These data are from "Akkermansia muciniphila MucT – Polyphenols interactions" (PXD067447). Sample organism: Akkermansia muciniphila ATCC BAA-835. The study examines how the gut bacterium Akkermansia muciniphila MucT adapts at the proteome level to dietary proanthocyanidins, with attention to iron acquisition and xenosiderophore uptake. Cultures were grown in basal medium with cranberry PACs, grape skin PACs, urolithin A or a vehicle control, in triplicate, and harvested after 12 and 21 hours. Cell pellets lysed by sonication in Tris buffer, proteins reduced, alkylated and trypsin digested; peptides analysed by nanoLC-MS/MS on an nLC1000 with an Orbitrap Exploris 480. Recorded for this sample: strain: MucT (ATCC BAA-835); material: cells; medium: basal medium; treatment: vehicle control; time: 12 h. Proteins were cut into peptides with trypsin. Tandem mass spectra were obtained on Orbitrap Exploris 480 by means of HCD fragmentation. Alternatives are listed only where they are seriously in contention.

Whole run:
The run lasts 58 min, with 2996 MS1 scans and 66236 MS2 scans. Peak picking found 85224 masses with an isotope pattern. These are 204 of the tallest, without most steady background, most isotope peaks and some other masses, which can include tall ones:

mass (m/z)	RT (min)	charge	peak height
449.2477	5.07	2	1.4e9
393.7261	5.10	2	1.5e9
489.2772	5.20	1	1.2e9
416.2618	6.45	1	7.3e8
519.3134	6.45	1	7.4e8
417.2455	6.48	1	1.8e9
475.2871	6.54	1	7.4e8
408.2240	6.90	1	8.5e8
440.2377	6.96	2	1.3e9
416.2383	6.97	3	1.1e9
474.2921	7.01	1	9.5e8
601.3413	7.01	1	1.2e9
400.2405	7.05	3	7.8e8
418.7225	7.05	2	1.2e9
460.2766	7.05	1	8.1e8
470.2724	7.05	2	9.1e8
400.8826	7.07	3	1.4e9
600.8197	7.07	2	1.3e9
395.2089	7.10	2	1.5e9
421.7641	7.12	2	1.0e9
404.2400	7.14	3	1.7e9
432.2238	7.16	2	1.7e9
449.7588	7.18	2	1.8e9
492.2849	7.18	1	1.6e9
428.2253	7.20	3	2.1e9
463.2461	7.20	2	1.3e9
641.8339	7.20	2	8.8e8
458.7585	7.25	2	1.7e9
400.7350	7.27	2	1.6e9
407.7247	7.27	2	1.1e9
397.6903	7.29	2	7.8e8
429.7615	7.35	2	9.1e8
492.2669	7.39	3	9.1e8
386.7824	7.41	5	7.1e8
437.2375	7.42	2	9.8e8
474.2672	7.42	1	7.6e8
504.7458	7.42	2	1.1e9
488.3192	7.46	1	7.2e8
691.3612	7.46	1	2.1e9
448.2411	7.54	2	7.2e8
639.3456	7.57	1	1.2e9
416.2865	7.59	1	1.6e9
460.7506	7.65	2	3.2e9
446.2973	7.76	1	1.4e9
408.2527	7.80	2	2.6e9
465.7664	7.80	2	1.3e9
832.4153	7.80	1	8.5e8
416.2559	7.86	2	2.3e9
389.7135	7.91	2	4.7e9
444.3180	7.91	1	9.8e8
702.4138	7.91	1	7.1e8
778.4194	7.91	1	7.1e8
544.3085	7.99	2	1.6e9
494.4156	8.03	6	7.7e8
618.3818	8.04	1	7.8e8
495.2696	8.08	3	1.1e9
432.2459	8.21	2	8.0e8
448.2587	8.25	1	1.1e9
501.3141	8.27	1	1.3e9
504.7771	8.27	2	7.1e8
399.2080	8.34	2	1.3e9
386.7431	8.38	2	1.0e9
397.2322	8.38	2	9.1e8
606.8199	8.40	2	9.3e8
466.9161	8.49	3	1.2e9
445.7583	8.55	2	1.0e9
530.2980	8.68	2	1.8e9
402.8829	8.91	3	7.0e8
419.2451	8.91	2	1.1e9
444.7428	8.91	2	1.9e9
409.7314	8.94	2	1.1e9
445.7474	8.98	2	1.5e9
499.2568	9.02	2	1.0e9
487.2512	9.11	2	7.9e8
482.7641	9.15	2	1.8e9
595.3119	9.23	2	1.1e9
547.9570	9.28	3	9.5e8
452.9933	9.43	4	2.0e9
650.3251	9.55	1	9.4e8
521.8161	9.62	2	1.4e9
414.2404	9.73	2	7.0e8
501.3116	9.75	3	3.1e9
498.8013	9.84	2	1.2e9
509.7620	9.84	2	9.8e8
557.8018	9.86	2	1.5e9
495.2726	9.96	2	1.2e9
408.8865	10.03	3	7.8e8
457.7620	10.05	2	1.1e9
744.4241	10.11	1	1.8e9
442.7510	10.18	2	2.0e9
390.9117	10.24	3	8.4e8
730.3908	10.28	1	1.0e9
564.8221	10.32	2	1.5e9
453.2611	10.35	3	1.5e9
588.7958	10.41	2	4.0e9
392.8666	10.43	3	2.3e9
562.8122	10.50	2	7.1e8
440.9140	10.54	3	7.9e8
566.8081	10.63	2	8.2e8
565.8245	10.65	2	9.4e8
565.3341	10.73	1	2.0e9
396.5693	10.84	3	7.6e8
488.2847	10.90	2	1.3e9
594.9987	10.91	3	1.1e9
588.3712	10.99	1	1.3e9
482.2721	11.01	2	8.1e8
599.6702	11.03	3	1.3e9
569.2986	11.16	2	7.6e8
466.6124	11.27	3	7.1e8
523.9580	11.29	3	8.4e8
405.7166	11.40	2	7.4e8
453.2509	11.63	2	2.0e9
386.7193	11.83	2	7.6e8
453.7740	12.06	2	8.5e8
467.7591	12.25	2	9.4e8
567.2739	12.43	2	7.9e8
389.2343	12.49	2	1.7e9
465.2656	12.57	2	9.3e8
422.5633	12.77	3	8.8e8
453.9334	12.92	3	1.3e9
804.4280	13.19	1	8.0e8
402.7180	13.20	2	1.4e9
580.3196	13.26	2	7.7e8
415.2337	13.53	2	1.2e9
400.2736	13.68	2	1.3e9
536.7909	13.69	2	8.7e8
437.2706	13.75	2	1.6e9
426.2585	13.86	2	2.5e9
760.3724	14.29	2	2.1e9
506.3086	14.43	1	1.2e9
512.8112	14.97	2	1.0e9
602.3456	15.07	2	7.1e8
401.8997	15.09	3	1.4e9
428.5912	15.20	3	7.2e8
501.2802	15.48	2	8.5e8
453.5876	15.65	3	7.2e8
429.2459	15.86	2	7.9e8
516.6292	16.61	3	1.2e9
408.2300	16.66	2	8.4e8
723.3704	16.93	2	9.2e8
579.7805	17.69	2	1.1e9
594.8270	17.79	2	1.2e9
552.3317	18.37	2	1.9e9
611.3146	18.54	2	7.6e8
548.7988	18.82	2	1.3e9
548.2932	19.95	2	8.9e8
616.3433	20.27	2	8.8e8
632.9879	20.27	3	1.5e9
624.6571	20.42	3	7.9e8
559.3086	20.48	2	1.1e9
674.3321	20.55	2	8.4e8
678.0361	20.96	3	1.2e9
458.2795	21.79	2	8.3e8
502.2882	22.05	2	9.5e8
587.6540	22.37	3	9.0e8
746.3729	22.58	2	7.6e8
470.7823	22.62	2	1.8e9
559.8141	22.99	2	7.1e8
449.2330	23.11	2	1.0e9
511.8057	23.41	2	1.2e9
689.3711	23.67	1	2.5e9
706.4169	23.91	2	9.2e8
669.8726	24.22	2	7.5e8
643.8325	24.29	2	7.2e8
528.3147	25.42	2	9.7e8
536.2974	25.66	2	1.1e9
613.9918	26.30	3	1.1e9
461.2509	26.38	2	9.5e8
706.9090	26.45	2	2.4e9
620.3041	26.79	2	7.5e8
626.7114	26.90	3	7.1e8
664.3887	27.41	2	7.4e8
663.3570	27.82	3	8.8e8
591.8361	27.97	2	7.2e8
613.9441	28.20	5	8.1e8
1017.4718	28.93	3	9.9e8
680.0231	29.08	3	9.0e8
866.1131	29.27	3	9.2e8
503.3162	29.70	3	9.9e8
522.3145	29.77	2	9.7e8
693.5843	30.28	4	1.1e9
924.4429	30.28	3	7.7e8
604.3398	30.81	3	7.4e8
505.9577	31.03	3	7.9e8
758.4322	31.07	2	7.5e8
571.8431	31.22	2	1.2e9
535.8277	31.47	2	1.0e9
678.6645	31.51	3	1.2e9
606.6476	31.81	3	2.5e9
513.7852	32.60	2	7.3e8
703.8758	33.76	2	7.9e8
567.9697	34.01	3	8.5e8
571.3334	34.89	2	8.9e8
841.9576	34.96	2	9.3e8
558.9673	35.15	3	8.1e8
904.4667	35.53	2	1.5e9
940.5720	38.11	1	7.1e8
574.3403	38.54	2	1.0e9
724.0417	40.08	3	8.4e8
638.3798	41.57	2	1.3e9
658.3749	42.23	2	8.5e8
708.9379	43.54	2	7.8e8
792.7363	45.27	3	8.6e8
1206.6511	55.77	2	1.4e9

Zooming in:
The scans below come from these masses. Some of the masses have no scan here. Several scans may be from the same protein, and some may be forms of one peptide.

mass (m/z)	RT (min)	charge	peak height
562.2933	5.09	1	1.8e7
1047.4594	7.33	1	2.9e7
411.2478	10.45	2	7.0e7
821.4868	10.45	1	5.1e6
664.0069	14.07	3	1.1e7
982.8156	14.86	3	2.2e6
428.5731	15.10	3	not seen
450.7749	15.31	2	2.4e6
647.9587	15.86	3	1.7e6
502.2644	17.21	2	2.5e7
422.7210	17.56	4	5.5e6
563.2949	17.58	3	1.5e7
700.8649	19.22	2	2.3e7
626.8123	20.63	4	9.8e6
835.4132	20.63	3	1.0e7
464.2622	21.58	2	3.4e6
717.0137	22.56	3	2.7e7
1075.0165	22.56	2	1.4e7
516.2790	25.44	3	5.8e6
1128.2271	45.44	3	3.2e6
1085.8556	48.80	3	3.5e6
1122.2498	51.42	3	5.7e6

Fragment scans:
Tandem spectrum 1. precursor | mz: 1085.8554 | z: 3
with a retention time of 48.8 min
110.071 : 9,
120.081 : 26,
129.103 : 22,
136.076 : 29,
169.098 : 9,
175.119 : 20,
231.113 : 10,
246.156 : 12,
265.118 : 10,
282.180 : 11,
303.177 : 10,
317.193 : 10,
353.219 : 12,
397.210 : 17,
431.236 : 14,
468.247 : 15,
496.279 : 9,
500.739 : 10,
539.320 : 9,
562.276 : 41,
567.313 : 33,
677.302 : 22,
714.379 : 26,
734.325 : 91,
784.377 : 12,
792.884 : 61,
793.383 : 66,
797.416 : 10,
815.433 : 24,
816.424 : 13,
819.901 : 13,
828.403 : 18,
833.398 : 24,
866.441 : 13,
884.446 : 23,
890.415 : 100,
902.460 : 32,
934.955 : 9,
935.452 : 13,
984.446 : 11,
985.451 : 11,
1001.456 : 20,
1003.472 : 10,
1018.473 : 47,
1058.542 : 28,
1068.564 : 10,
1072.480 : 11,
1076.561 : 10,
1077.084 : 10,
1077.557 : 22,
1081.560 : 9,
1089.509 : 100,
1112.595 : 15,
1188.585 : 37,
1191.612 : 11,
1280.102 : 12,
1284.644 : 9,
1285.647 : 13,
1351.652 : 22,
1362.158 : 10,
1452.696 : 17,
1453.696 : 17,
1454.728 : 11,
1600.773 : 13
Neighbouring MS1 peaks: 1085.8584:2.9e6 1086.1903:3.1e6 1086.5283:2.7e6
Sequence: APLADVFTSPLGDENGAFTYVAQGVGDMNAAR as its M+1 isotope
Estimated probability: 99%
Other possibilities: none
Source protein: Peptidase M23 (Amuc_0253, B2UME7)
Marked peaks: 890.415 y9, 1089.509 y11, 734.325 y7, 1018.473 y10, 562.276 y5, 1188.585 y12, 567.313 b6, 902.460 b9, 136.076 imm Y, 714.379 b7, 120.081 imm F, 833.398 y8, 815.433 b8, 884.446 b9-H2O, 677.302 y6, 1351.652 y13, 1001.456 y10-NH3, 175.119 y1, 397.210 int PLAD, 1453.696 y14 13C, 1452.696 y14, 468.247 b5, 1112.595 b11, 431.236 y4, 1285.647 b13 13C, 246.156 y2, 353.219 b4, 1072.480 y11-NH3, 282.180 b3, 797.416 b8-H2O, 317.193 y3, 500.739 y10-H2O^2, 265.118 int TY, 1284.644 b13, 169.098 b2, 539.320 a6, 496.279 int PLADV

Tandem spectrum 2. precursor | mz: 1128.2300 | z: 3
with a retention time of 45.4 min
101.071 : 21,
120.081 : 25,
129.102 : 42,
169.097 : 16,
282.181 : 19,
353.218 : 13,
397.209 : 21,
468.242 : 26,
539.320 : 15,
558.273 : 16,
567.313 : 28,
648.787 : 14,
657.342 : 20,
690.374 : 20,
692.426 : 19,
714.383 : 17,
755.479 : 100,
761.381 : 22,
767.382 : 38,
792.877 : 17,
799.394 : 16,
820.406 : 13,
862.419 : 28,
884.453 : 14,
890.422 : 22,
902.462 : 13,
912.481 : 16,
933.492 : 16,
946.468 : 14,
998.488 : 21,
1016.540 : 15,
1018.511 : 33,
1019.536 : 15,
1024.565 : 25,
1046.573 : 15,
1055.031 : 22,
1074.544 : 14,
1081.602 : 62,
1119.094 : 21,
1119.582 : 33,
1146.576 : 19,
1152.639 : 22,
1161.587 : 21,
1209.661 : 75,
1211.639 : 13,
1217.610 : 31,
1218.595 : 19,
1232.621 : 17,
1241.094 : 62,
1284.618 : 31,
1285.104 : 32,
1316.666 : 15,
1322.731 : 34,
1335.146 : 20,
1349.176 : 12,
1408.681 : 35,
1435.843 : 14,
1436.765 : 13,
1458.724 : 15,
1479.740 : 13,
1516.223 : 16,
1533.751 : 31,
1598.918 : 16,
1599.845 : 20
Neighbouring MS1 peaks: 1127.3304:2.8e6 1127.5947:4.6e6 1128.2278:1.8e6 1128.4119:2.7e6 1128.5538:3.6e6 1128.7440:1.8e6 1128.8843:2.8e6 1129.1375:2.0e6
Sequence: APLADVFTSPLGDENGAFTYVAQGVGDMNAARK
Estimated probability: 90%
Other possibilities: none
Source protein: Peptidase M23 (Amuc_0253, B2UME7)
Marked peaks: 1241.094 y24^2, 129.102 y1-H2O, 1408.681 y27^2, 1018.511 y10, 1284.618 y25^2, 1217.610 y12, 567.313 b6, 862.419 y8, 468.242 b5, 120.081 imm F, 101.071 imm Q, 397.209 int PLAD, 1335.146 y26^2, 690.374 y6, 282.181 b3, 1146.576 y11, 714.383 b7, 169.097 b2, 1316.666 y13, 539.320 a6, 884.453 b9-H2O, 353.218 b4, 902.462 b9, 1479.740 y14
Probable co-eluting peptide: MQQGIVYLLGAGPGDPGLITVR [z=2] - 558.273 b5, 657.342 b6, 755.479 y7, 820.406 b7, 933.492 b8, 1046.573 b9, 1081.602 y11, 1152.639 y12, 1209.661 y13

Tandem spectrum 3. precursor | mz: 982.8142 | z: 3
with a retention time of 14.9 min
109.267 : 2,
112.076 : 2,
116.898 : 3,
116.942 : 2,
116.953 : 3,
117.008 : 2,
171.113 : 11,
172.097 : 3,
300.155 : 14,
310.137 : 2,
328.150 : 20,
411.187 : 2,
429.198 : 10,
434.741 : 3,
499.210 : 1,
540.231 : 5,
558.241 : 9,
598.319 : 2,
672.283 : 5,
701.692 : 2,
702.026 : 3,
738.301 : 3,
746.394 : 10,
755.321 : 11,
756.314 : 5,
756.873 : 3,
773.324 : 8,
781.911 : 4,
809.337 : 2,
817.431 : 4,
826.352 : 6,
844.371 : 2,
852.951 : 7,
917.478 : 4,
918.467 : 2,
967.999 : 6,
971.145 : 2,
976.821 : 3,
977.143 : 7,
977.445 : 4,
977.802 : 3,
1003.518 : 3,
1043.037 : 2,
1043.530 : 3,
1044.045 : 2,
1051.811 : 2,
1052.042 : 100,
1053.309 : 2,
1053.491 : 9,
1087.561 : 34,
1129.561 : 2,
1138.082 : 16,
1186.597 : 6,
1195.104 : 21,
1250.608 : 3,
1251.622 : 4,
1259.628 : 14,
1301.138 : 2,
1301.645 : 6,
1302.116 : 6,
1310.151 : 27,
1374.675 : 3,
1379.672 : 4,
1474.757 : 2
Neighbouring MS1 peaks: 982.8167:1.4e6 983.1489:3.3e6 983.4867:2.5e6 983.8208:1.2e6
Sequence: no peptide assigned

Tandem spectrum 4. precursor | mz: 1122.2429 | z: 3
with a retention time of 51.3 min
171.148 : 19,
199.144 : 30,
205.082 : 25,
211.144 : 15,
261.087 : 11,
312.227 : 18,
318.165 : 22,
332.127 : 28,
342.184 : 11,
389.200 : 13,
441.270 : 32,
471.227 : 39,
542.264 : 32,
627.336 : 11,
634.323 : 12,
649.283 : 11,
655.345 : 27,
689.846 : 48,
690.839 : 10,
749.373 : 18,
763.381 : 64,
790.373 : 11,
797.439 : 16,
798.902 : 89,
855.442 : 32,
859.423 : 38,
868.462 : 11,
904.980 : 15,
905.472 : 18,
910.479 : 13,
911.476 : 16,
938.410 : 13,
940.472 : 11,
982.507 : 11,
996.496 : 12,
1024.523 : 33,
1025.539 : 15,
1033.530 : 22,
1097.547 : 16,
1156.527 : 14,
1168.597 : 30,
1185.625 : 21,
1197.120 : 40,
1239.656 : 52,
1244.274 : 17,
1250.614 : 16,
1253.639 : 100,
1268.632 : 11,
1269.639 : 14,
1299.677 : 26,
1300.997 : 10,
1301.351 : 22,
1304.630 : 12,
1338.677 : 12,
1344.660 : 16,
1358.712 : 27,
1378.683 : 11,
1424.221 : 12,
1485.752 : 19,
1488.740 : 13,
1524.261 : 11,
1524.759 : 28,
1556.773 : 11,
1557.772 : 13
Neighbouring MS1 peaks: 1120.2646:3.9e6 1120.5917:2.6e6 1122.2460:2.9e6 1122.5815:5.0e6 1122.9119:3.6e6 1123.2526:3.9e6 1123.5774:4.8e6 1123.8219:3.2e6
Sequence: VVLEPKEDNPEQFAIVAWNGRIPIMEALGE
Estimated probability: 99%
Other possibilities: none
Source protein: Inositol-1-monophosphatase (Amuc_1242, B2URI2)
Marked peaks: 1253.639 b22^2, 798.902 b14^2, 763.381 b13^2, 689.846 b12^2, 1197.120 b21^2, 471.227 int PIME, 859.423 y8, 1024.523 b9, 542.264 int PIMEA, 855.442 b15^2, 441.270 b4, 1168.597 y11-NH3, 199.144 b2, 332.127 int MEA, 1524.759 b27^2 13C, 655.345 int PIMEAL, 1358.712 b24^2, 1299.677 y12, 205.082 y2, 318.165 y3, 1033.530 b18^2, 1185.625 y11, 171.148 a2, 1485.752 y13, 312.227 b3, 1250.614 b11, 911.476 y17-H2O^2, 904.980 b16^2, 211.144 int IP, 389.200 y4, 1488.740 b26^2, 910.479 b8, 1557.772 y14 13C, 1424.221 b25^2, 1556.773 y14, 1524.261 b27^2, 1378.683 b12, 342.184 int PIM, 790.373 b14-NH3^2, 649.283 y6

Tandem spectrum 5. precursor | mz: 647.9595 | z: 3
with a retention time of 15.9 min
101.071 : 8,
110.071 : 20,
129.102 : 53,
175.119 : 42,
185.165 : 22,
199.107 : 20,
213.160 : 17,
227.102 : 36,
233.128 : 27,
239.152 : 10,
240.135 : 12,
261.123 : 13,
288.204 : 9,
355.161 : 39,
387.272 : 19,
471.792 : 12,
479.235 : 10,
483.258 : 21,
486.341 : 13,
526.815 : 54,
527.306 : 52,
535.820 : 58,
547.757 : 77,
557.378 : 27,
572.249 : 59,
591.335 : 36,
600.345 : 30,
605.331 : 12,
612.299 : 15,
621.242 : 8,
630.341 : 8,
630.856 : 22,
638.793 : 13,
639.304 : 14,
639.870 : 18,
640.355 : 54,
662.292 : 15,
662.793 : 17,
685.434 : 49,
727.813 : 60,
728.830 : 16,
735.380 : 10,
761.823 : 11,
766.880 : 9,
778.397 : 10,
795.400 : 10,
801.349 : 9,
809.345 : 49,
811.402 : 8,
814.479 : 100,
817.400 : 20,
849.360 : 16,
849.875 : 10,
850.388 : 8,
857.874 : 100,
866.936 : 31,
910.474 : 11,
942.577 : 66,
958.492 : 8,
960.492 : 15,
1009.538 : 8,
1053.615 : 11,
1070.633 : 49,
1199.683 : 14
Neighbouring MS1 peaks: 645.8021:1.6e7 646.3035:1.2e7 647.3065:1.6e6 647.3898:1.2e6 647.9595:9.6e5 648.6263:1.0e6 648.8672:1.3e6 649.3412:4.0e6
Sequence: GGIPYMNDHPMHC[Propionamide]SRR
Estimated probability: 35%
Other possibilities: none
Source protein: Inositol-1-monophosphatase (Amuc_1242, B2URI2), if the peptide is right
Marked peaks: 857.874 y13^2, 547.757 y8^2, 727.813 y11^2, 572.249 y13^3, 809.345 y12^2, 175.119 y1, 110.071 imm H, 662.793 y10^2 13C, 849.360 y13-NH3^2, 662.292 y10^2

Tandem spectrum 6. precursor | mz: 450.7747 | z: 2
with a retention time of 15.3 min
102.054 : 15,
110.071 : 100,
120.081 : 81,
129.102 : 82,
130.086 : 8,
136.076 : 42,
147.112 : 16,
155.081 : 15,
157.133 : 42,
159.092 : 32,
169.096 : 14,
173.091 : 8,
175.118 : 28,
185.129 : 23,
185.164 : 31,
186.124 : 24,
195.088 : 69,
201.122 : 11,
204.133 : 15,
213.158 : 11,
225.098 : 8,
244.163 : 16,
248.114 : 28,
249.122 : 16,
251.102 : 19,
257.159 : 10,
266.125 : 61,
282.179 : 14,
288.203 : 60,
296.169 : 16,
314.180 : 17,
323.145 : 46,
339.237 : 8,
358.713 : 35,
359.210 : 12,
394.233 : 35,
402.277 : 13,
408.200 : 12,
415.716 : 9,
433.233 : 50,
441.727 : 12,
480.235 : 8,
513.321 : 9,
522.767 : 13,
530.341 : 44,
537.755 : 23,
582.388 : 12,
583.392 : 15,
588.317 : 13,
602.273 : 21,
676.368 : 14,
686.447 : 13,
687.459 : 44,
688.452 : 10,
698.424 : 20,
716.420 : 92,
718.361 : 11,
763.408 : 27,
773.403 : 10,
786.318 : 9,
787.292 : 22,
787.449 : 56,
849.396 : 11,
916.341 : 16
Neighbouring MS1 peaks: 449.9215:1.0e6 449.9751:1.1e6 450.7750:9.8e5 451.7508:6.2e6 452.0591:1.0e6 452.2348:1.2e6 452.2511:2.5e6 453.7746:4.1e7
Sequence: IAWQVRK
Estimated probability: 98%
Other possibilities: none
Source protein: Inositol-1-monophosphatase (Amuc_1242, B2URI2)
Marked peaks: 716.420 y5, 129.102 y1-H2O, 787.449 y6, 530.341 y4, 157.133 a2, 358.713 y5^2, 394.233 y6^2, 159.092 imm W, 185.129 b2, 147.112 y1, 402.277 y3, 257.159 y4-NH3^2, 513.321 y4-NH3, 130.086 y1-NH3

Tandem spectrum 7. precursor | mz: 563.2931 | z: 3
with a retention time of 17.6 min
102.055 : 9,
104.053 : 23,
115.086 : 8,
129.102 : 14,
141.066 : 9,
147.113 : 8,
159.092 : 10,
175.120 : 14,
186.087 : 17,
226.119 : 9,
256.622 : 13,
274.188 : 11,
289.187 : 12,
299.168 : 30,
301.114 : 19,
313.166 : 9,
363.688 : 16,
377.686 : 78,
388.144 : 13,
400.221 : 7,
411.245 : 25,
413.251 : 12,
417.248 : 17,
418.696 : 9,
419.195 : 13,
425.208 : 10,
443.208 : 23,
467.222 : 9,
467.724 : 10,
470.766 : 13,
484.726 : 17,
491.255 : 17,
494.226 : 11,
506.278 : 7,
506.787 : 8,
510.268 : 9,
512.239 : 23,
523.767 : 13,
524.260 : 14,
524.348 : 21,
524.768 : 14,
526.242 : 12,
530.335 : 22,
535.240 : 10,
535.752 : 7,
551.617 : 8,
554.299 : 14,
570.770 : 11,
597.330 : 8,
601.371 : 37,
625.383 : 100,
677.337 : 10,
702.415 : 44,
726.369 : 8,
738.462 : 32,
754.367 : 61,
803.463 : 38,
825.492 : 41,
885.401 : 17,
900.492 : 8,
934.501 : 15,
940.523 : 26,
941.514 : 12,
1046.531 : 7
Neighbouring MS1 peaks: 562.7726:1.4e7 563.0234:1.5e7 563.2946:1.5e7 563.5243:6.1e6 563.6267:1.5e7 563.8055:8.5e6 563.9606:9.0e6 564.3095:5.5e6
Sequence: MRHSLEMTTAIQAAK
Estimated probability: 99%
Other possibilities: none
Source protein: Inositol-1-monophosphatase (Amuc_1242, B2URI2)
Marked peaks: 377.686 b6^2, 754.367 b6, 702.415 y7, 803.463 y8, 601.371 y6, 104.053 imm M, 443.208 b7^2, 512.239 b4, 530.335 y5, 484.726 b8-H2O^2, 885.401 b7, 417.248 y4, 934.501 y9, 129.102 y1-H2O, 256.622 b4^2, 523.767 y10-NH3^2, 289.187 y3, 570.770 b10-H2O^2, 494.226 b4-H2O, 425.208 b3, 467.222 int HSLE, 102.055 imm E, 313.166 b5^2, 726.369 a6, 147.113 y1, 1046.531 y10-NH3, 400.221 y4-NH3
Probable co-eluting peptide: GGADSITLHVR [z=2] - 175.120 y1, 186.087 b3, 274.188 y2, 301.114 b4, 388.144 b5, 411.245 y3, 625.383 y5, 738.462 y6, 825.492 y7, 940.523 y8

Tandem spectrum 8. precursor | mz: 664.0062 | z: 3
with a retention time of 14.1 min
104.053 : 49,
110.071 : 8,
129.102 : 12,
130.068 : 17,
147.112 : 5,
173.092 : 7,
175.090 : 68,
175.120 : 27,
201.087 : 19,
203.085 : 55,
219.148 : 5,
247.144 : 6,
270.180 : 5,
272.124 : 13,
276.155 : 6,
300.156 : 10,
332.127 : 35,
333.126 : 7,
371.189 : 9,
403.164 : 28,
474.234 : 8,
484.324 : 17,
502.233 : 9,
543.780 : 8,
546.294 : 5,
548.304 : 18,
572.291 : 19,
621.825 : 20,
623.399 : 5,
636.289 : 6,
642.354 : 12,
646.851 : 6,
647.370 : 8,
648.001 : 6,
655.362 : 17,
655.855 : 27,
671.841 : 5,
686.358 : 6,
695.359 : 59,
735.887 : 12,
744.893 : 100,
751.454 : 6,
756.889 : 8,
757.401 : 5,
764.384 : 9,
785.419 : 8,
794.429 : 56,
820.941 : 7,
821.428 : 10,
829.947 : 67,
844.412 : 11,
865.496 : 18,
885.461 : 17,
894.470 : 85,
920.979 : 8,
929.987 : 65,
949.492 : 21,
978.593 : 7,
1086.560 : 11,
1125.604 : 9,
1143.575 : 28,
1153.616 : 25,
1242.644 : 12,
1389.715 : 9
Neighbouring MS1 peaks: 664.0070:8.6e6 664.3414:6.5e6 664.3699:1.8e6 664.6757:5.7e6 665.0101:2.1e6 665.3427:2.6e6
Sequence: MAEAVVFVGHGKTDGSKEK
Estimated probability: 99%
Other possibilities: none
Source protein: Inositol-1-monophosphatase (Amuc_1242, B2URI2)
Marked peaks: 744.893 y14^2, 894.470 y17^2, 175.090 a2, 829.947 y16^2, 929.987 y18^2, 695.359 y13^2, 794.429 y15^2, 203.085 b2, 104.053 imm M, 332.127 b3, 1143.575 y11, 403.164 b4, 949.492 y9, 621.825 y12^2, 572.291 y11^2, 201.087 int AE, 548.304 y5, 885.461 y17-H2O^2, 130.068 y2-NH3^2, 272.124 int AEA, 735.887 y14-H2O^2, 1242.644 y12, 129.102 y1-H2O, 1086.560 y10, 300.156 int EAV, 821.428 y16-NH3^2, 764.384 y7, 502.233 b5, 1389.715 y13, 371.189 int AEAV, 543.780 y10^2, 110.071 imm H, 474.234 a5, 785.419 y15-H2O^2, 920.979 y18-H2O^2, 820.941 y16-H2O^2, 173.092 int AE-CO, 276.155 y2, 686.358 y13-H2O^2, 247.144 int VF, 219.148 int VF-CO, 147.112 y1, 270.180 int AVV

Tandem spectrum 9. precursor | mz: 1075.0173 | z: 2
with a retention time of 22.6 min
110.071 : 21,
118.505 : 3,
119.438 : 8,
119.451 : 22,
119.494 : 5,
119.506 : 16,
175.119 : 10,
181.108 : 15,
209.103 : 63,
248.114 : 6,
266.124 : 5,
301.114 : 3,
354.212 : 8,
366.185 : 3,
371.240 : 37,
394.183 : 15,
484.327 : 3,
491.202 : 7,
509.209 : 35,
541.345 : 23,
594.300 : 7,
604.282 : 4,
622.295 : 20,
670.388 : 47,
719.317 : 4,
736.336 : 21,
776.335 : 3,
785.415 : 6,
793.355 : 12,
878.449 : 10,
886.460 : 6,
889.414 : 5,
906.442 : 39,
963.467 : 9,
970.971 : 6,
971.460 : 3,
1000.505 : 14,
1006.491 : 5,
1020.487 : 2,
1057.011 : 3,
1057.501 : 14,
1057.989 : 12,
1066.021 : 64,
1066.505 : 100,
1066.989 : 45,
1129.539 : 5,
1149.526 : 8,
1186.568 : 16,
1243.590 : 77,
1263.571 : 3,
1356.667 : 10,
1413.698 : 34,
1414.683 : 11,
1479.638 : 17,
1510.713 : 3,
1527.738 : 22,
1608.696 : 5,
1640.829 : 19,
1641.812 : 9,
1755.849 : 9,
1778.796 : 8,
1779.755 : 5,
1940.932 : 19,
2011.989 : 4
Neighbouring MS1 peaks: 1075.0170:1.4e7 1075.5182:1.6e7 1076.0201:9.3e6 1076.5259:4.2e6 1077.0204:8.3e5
Sequence: HAGQDLNGIGGENTDEGLPVR
Estimated probability: 99%
Other possibilities: none
Source protein: Peptidase M23 (Amuc_0253, B2UME7)
Marked peaks: 1066.505 prec-NH3^2, 1243.590 y12, 1066.021 prec-H2O^2, 209.103 b2, 670.388 y6, 906.442 b9, 371.240 y3, 509.209 b5, 1413.698 y14, 541.345 y5, 1527.738 y15, 736.336 b7, 110.071 imm H, 622.295 b6, 1640.829 y16, 1940.932 y19, 1479.638 b15, 1186.568 y11, 181.108 a2, 394.183 b4, 1000.505 y9, 793.355 b8, 175.119 y1, 1356.667 y13, 878.449 a9, 963.467 b10, 1755.849 y17, 354.212 y3-NH3, 1149.526 b12, 1778.796 b18, 594.300 a6, 491.202 b5-H2O, 970.971 y19^2, 886.460 y8, 785.415 y7, 248.114 b3-H2O, 1608.696 b16, 889.414 b9-NH3, 1129.539 y10, 1006.491 y20^2, 266.124 b3, 604.282 b6-H2O, 719.317 b7-NH3, 366.185 a4, 484.327 y4, 776.335 b8-NH3, 1263.571 b13, 1510.713 y15-NH3, 301.114 int GQD, 1020.487 b11

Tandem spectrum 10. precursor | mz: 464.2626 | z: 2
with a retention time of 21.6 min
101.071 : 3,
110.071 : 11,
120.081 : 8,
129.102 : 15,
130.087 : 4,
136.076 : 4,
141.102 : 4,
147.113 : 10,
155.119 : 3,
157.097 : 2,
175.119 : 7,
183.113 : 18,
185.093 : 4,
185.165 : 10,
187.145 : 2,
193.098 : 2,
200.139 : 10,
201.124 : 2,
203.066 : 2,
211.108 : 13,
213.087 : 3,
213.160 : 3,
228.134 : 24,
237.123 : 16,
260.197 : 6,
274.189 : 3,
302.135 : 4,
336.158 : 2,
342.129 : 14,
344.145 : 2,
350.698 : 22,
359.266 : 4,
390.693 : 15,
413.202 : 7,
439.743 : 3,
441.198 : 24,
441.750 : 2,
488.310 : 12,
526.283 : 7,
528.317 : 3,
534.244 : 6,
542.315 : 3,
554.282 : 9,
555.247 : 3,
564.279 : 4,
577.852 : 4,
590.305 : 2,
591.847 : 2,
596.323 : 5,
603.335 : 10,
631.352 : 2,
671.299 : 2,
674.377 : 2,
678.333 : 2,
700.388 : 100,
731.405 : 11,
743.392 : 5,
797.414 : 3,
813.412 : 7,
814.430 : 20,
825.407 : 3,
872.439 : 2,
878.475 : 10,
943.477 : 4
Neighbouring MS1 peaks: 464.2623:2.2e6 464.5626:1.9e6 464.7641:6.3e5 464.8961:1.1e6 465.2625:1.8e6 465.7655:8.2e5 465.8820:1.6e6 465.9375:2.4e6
Sequence: INPDEVLK
Estimated probability: 99%
Other possibilities: none
Source protein: Peptidase M23 (Amuc_0253, B2UME7)
Marked peaks: 700.388 y6, 441.198 int PDEV, 228.134 b2, 350.698 y6^2, 814.430 y7, 129.102 y1-H2O, 342.129 int PDE, 211.108 b2-NH3, 488.310 y4, 185.165 int VL-CO, 603.335 y5, 200.139 a2, 147.113 y1, 554.282 int PDEVL, 260.197 y2, 185.093 int PD-CO, 359.266 y3, 130.087 y1-NH3, 213.087 int PD, 213.160 int VL, 344.145 int DEV
Probable co-eluting peptide: TYPSAEFGLNHR [z=3] - 175.119 y1, 596.323 y5, 743.392 y6, 872.439 y7, 943.477 y8

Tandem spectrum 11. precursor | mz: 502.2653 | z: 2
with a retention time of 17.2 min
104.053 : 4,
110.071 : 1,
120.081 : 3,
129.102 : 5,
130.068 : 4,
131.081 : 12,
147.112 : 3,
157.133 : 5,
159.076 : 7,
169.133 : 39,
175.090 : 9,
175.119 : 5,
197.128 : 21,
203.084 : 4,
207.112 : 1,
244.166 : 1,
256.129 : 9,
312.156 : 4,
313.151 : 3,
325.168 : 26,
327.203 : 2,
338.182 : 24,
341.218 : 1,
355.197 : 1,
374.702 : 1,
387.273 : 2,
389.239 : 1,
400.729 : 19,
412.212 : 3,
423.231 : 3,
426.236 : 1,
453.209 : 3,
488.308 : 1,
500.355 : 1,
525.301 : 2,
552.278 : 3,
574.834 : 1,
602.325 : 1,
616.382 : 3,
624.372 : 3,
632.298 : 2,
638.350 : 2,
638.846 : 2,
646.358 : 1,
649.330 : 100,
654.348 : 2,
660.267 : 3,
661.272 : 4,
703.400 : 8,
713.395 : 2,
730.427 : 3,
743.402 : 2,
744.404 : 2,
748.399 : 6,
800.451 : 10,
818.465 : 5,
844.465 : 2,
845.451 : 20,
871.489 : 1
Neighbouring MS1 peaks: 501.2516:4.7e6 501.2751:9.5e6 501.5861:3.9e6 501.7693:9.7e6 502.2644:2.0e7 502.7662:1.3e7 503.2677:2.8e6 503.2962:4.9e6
Sequence: SAPVPVDYR
Estimated probability: 99%
Other possibilities: none
Source protein: Peptidase M23 (Amuc_0253, B2UME7)
Marked peaks: 649.330 y5, 169.133 int PV-CO, 325.168 y5^2, 338.182 y2, 197.128 int PV, 845.451 y7, 131.081 a2, 256.129 b3, 159.076 b2, 748.399 y6, 175.119 y1, 312.156 int PVD, 453.209 y3, 552.278 y4, 423.231 y7^2, 632.298 y5-NH3, 327.203 a4, 374.702 y6^2, 355.197 b4

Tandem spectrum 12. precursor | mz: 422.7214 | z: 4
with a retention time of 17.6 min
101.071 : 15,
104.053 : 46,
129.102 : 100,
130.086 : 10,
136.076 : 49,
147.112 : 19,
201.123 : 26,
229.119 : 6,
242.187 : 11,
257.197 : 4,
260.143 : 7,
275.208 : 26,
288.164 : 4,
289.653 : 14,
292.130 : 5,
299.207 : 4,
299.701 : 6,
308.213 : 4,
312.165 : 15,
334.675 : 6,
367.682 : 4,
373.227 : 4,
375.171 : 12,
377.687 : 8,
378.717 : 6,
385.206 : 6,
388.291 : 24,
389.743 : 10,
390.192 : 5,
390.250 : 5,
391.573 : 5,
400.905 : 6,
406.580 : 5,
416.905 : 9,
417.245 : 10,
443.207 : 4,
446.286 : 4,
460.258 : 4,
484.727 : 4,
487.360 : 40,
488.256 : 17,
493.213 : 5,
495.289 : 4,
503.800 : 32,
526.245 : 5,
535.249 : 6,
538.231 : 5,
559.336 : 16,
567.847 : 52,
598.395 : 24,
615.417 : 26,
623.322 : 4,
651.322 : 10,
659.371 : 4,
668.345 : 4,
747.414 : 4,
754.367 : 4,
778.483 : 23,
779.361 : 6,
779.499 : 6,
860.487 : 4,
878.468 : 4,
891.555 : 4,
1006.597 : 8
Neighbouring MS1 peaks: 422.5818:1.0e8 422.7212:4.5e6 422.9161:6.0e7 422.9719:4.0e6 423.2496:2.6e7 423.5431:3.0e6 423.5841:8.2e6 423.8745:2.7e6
The same neutral mass as scan 7, at another charge and at about the same time. The peaks in common include scan 7's b6, b6^2, b7^2, y1 and y4.
Sequence: MRHSLEMTTAIQAAK
Estimated probability: 90%
Other possibilities: none
Source protein: Inositol-1-monophosphatase (Amuc_1242, B2URI2)
Marked peaks: 129.102 y1-H2O, 104.053 imm M, 201.123 y2-NH3, 147.112 y1, 101.071 imm Q, 417.245 y4, 130.086 y1-NH3, 377.687 b6^2, 535.249 b9-H2O^2, 754.367 b6, 484.727 b8-H2O^2, 443.207 b7^2
Probable co-eluting peptide: MKDIYQVIKK [z=3] - 260.143 b2, 275.208 y2, 375.171 b3, 388.291 y3, 487.360 y4, 488.256 b4, 615.417 y5, 778.483 y6, 1006.597 y8

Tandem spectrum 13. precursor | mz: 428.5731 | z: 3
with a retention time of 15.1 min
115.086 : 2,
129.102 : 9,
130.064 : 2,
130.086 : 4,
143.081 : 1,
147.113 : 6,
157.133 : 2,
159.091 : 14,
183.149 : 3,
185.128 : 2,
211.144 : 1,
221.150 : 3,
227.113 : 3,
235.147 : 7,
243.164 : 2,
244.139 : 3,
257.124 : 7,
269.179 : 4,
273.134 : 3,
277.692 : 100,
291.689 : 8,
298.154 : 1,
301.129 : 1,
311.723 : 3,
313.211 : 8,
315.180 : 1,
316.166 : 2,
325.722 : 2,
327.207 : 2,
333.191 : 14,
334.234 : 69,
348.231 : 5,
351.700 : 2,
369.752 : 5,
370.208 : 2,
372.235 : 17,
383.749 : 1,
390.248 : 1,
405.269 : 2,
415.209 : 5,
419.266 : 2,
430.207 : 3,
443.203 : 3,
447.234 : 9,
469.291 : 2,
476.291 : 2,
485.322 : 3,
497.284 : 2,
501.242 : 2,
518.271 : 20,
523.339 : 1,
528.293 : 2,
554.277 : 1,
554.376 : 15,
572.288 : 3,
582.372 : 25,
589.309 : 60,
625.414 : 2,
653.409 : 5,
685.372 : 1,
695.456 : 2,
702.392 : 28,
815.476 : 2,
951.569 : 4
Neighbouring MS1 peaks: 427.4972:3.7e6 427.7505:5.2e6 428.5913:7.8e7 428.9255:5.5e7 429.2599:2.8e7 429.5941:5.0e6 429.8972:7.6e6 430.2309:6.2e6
Sequence: unknown
Some peaks fit a peptide that may have been co-isolated: SRKPIIAANWK [z=3] - 147.113 y1, 244.139 b2, 333.191 y2, 372.235 b3, 447.234 y3, 469.291 b4, 518.271 y4, 582.372 b5, 589.309 y5, 695.456 b6, 702.392 y6, 815.476 y7, 951.569 b9

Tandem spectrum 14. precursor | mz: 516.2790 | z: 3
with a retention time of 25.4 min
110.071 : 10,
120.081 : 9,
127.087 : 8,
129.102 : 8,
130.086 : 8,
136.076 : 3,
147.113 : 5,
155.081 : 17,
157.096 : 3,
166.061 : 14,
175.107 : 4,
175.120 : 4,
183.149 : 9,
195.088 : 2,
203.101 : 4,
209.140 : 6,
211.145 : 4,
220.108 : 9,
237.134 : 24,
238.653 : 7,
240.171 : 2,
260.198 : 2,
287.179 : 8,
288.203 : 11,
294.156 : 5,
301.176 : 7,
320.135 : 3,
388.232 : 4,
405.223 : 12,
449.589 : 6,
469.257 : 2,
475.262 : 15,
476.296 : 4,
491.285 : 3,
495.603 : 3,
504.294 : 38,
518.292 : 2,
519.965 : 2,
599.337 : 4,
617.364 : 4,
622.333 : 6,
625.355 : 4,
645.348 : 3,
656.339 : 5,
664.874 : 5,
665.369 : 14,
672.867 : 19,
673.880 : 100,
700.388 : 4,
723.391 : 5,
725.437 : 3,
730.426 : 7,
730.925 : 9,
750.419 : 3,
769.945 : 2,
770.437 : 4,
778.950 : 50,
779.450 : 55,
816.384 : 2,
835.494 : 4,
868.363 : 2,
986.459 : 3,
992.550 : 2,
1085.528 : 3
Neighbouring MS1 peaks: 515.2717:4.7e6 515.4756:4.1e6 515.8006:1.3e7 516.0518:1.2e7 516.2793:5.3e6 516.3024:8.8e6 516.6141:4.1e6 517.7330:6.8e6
Against scan 10, the neutral mass is about 619.30 Da heavier. The peaks in common include scan 10's y1, y2 and y6.
Sequence: TTFNRINPDEVLK
Estimated probability: 90%
Other possibilities: none
Source protein: Peptidase M23 (Amuc_0253, B2UME7)
Marked peaks: 672.867 y11^2, 120.081 imm F, 130.086 y1-NH3, 129.102 y1-H2O, 147.113 y1, 723.391 y12^2, 599.337 y10^2, 700.388 y6, 203.101 b2, 175.107 a2, 260.198 y2
Probable co-eluting peptide: VHGPIPLPTRIEKFSVNR [z=4] - 175.120 y1, 237.134 b2, 294.156 b3, 388.232 y3, 475.262 y4, 504.294 b5, 622.333 y5, 992.550 y8

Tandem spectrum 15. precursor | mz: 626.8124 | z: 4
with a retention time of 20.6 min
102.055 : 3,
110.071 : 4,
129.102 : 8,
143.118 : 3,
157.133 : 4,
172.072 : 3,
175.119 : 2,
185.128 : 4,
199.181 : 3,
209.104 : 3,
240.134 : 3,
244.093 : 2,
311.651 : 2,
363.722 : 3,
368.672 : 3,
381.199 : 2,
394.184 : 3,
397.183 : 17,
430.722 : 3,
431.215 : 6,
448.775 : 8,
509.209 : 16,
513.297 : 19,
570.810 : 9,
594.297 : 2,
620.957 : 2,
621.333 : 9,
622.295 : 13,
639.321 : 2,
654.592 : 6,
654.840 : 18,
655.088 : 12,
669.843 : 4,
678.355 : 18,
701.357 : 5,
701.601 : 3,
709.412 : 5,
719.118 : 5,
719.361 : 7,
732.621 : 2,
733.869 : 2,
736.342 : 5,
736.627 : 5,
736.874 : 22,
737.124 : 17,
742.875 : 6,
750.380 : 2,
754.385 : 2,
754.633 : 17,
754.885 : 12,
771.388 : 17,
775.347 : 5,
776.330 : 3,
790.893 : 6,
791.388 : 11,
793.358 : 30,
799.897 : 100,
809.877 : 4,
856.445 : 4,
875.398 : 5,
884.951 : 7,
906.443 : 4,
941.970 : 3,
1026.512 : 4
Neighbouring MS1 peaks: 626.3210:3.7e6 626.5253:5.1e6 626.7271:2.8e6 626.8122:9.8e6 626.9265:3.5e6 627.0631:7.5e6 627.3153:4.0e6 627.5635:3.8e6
Relative to scan 9, this peptide measures about 355.20 Da heavier. Shared peaks include that scan's b2, b4, b5, b6, b7, b8, b9 and y1.
Sequence: HAGQDLNGIGGENTDEGLPVRAAGR
Estimated probability: 99%
Other possibilities: none
Source protein: Peptidase M23 (Amuc_0253, B2UME7)
Marked peaks: 799.897 y16^2, 793.358 b8, 513.297 y10^2, 678.355 y13^2, 397.183 b8^2, 771.388 y15^2, 509.209 b5, 622.295 b6, 791.388 y16-NH3^2, 570.810 y11^2, 621.333 y12^2, 448.775 y9^2, 884.951 y18^2, 790.893 y16-H2O^2, 742.875 y14^2, 709.412 y7-NH3, 775.347 b8-H2O, 736.342 b7, 856.445 y17^2, 906.443 b9, 669.843 y13-NH3^2, 110.071 imm H, 368.672 b7^2, 363.722 y7^2, 209.104 b2, 776.330 b8-NH3, 941.970 y19^2, 394.184 b4, 172.072 int NG, 102.055 imm E, 175.119 y1, 594.297 a6, 311.651 b6^2, 244.093 int QD, 733.869 y14-H2O^2

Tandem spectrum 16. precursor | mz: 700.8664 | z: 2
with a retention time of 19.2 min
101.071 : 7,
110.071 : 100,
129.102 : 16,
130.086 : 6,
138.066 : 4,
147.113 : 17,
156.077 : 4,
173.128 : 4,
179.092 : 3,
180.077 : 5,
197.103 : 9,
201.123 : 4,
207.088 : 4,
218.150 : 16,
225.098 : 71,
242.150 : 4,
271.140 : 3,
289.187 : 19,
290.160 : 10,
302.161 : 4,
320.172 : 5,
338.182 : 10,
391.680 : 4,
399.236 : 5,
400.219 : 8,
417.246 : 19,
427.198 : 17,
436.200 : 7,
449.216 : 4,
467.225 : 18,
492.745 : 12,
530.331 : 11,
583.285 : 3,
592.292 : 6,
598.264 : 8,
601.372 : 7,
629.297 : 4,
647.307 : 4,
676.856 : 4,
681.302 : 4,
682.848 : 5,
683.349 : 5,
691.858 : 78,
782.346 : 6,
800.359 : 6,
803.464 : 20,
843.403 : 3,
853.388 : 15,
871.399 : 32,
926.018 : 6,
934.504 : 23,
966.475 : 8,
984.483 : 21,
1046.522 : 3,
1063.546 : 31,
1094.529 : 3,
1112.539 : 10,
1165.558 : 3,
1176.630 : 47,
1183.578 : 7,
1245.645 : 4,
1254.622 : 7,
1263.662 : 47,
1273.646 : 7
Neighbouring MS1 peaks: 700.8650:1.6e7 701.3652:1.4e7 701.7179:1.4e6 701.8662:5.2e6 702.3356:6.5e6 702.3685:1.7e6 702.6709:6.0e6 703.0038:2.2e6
Relative to scan 12, the neutral mass is about 287.14 Da lighter. The peaks in common include that scan's y1 and y4. Moved by the same mass: that scan's b6 to 467.225 (b4 here).
Sequence: HSLEMTTAIQAAK
Estimated probability: 99%
Other possibilities: none
Source protein: Inositol-1-monophosphatase (Amuc_1242, B2URI2)
Marked peaks: 110.071 imm H, 691.858 prec-H2O^2, 225.098 b2, 1263.662 y12, 1176.630 y11, 871.399 b8, 1063.546 y10, 934.504 y9, 984.483 b9, 803.464 y8, 417.246 y4, 289.187 y3, 467.225 b4, 427.198 b8-H2O^2, 147.113 y1, 218.150 y2, 129.102 y1-H2O, 853.388 b8-H2O, 492.745 b9^2, 530.331 y5, 1112.539 b10, 338.182 b3, 197.103 a2, 966.475 b9-H2O, 400.219 y4-NH3, 598.264 b5, 1183.578 b11, 436.200 b8^2, 1254.622 b12, 101.071 imm Q, 601.372 y6, 130.086 y1-NH3, 800.359 b7, 592.292 b11^2, 782.346 b7-H2O, 399.236 y4-H2O, 320.172 b3-H2O, 1245.645 y12-H2O, 681.302 b6-H2O, 207.088 b2-H2O, 242.150 int IQ, 449.216 b4-H2O, 391.680 b7-H2O^2, 201.123 y2-NH3, 583.285 b11-H2O^2, 1094.529 b10-H2O, 271.140 int QAA, 843.403 a8, 1165.558 b11-H2O, 1046.522 y10-NH3

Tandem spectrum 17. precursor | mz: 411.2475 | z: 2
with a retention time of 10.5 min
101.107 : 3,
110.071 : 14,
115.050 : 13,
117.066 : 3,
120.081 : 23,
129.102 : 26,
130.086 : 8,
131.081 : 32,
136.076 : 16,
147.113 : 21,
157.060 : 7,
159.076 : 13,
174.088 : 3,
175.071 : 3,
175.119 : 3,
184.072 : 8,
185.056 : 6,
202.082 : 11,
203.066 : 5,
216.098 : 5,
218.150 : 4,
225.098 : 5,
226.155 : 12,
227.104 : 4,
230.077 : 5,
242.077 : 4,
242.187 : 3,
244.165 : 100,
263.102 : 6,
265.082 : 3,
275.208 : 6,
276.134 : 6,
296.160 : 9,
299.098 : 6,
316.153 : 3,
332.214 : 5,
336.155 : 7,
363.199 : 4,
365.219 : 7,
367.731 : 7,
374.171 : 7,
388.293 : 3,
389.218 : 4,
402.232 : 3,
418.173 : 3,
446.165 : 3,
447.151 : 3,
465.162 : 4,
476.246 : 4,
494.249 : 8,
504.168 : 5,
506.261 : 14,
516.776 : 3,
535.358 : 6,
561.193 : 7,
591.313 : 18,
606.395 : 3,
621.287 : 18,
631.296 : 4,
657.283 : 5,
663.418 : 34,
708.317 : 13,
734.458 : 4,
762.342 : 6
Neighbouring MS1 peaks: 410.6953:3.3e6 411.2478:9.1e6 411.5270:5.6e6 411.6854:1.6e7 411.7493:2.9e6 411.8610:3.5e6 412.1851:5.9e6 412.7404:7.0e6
Sequence: SAGAFLKK
Estimated probability: 99%
Other possibilities: none
Source protein: Inositol-1-monophosphatase (Amuc_1242, B2URI2)
Marked peaks: 663.418 y6, 131.081 a2, 129.102 y1-H2O, 120.081 imm F, 147.113 y1, 159.076 b2, 130.086 y1-NH3, 367.731 y7^2, 276.134 int GAF, 535.358 y4, 275.208 y2, 216.098 b3, 332.214 y6^2, 734.458 y7, 389.218 int GAFL, 606.395 y5, 101.107 imm K, 388.293 y3
Probable co-eluting peptide: GGSDFDPK [z=2] - 115.050 b2, 202.082 b3, 244.165 y2, 506.261 y4, 621.287 y5, 708.317 y6

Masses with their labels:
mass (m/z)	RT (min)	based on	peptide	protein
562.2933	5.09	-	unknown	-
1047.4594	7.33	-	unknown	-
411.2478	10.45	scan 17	SAGAFLKK	Inositol-1-monophosphatase (B2URI2)
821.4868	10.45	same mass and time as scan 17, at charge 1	SAGAFLKK	Inositol-1-monophosphatase (B2URI2)
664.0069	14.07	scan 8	MAEAVVFVGHGKTDGSKEK	Inositol-1-monophosphatase (B2URI2)
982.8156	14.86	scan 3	unknown	-
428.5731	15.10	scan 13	unknown	-
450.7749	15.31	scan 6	IAWQVRK	Inositol-1-monophosphatase (B2URI2)
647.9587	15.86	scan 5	GGIPYMNDHPMHC[Propionamide]SRR (only a guess)	Inositol-1-monophosphatase (B2URI2), if the peptide is right
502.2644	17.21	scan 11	SAPVPVDYR	Peptidase M23 (B2UME7)
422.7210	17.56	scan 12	MRHSLEMTTAIQAAK	Inositol-1-monophosphatase (B2URI2)
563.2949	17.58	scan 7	MRHSLEMTTAIQAAK	Inositol-1-monophosphatase (B2URI2)
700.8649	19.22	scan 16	HSLEMTTAIQAAK	Inositol-1-monophosphatase (B2URI2)
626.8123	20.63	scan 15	HAGQDLNGIGGENTDEGLPVRAAGR	Peptidase M23 (B2UME7)
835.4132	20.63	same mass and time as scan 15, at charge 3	HAGQDLNGIGGENTDEGLPVRAAGR	Peptidase M23 (B2UME7)
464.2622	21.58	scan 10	INPDEVLK	Peptidase M23 (B2UME7)
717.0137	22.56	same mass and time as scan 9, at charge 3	HAGQDLNGIGGENTDEGLPVR	Peptidase M23 (B2UME7)
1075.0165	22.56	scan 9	HAGQDLNGIGGENTDEGLPVR	Peptidase M23 (B2UME7)
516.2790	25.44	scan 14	TTFNRINPDEVLK	Peptidase M23 (B2UME7)
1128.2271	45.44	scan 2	APLADVFTSPLGDENGAFTYVAQGVGDMNAARK	Peptidase M23 (B2UME7)
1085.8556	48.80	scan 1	APLADVFTSPLGDENGAFTYVAQGVGDMNAAR as its M+1 isotope	Peptidase M23 (B2UME7)
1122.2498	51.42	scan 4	VVLEPKEDNPEQFAIVAWNGRIPIMEALGE	Inositol-1-monophosphatase (B2URI2)

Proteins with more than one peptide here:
- Scans 1, 2, 9, 10, 11, 14 and 15: 7 peptides of Peptidase M23 (Amuc_0253, B2UME7). These scans cover residues 51-59, 71-103, 106-130 and 218-230 of its 289 residues.
- Scans 4, 6, 7, 8, 12, 16 and 17: 6 peptides of Inositol-1-monophosphatase (Amuc_1242, B2URI2). These scans cover residues 1-23, 147-165, 173-179 and 225-254 of its 254 residues. Scan 5 may belong here too.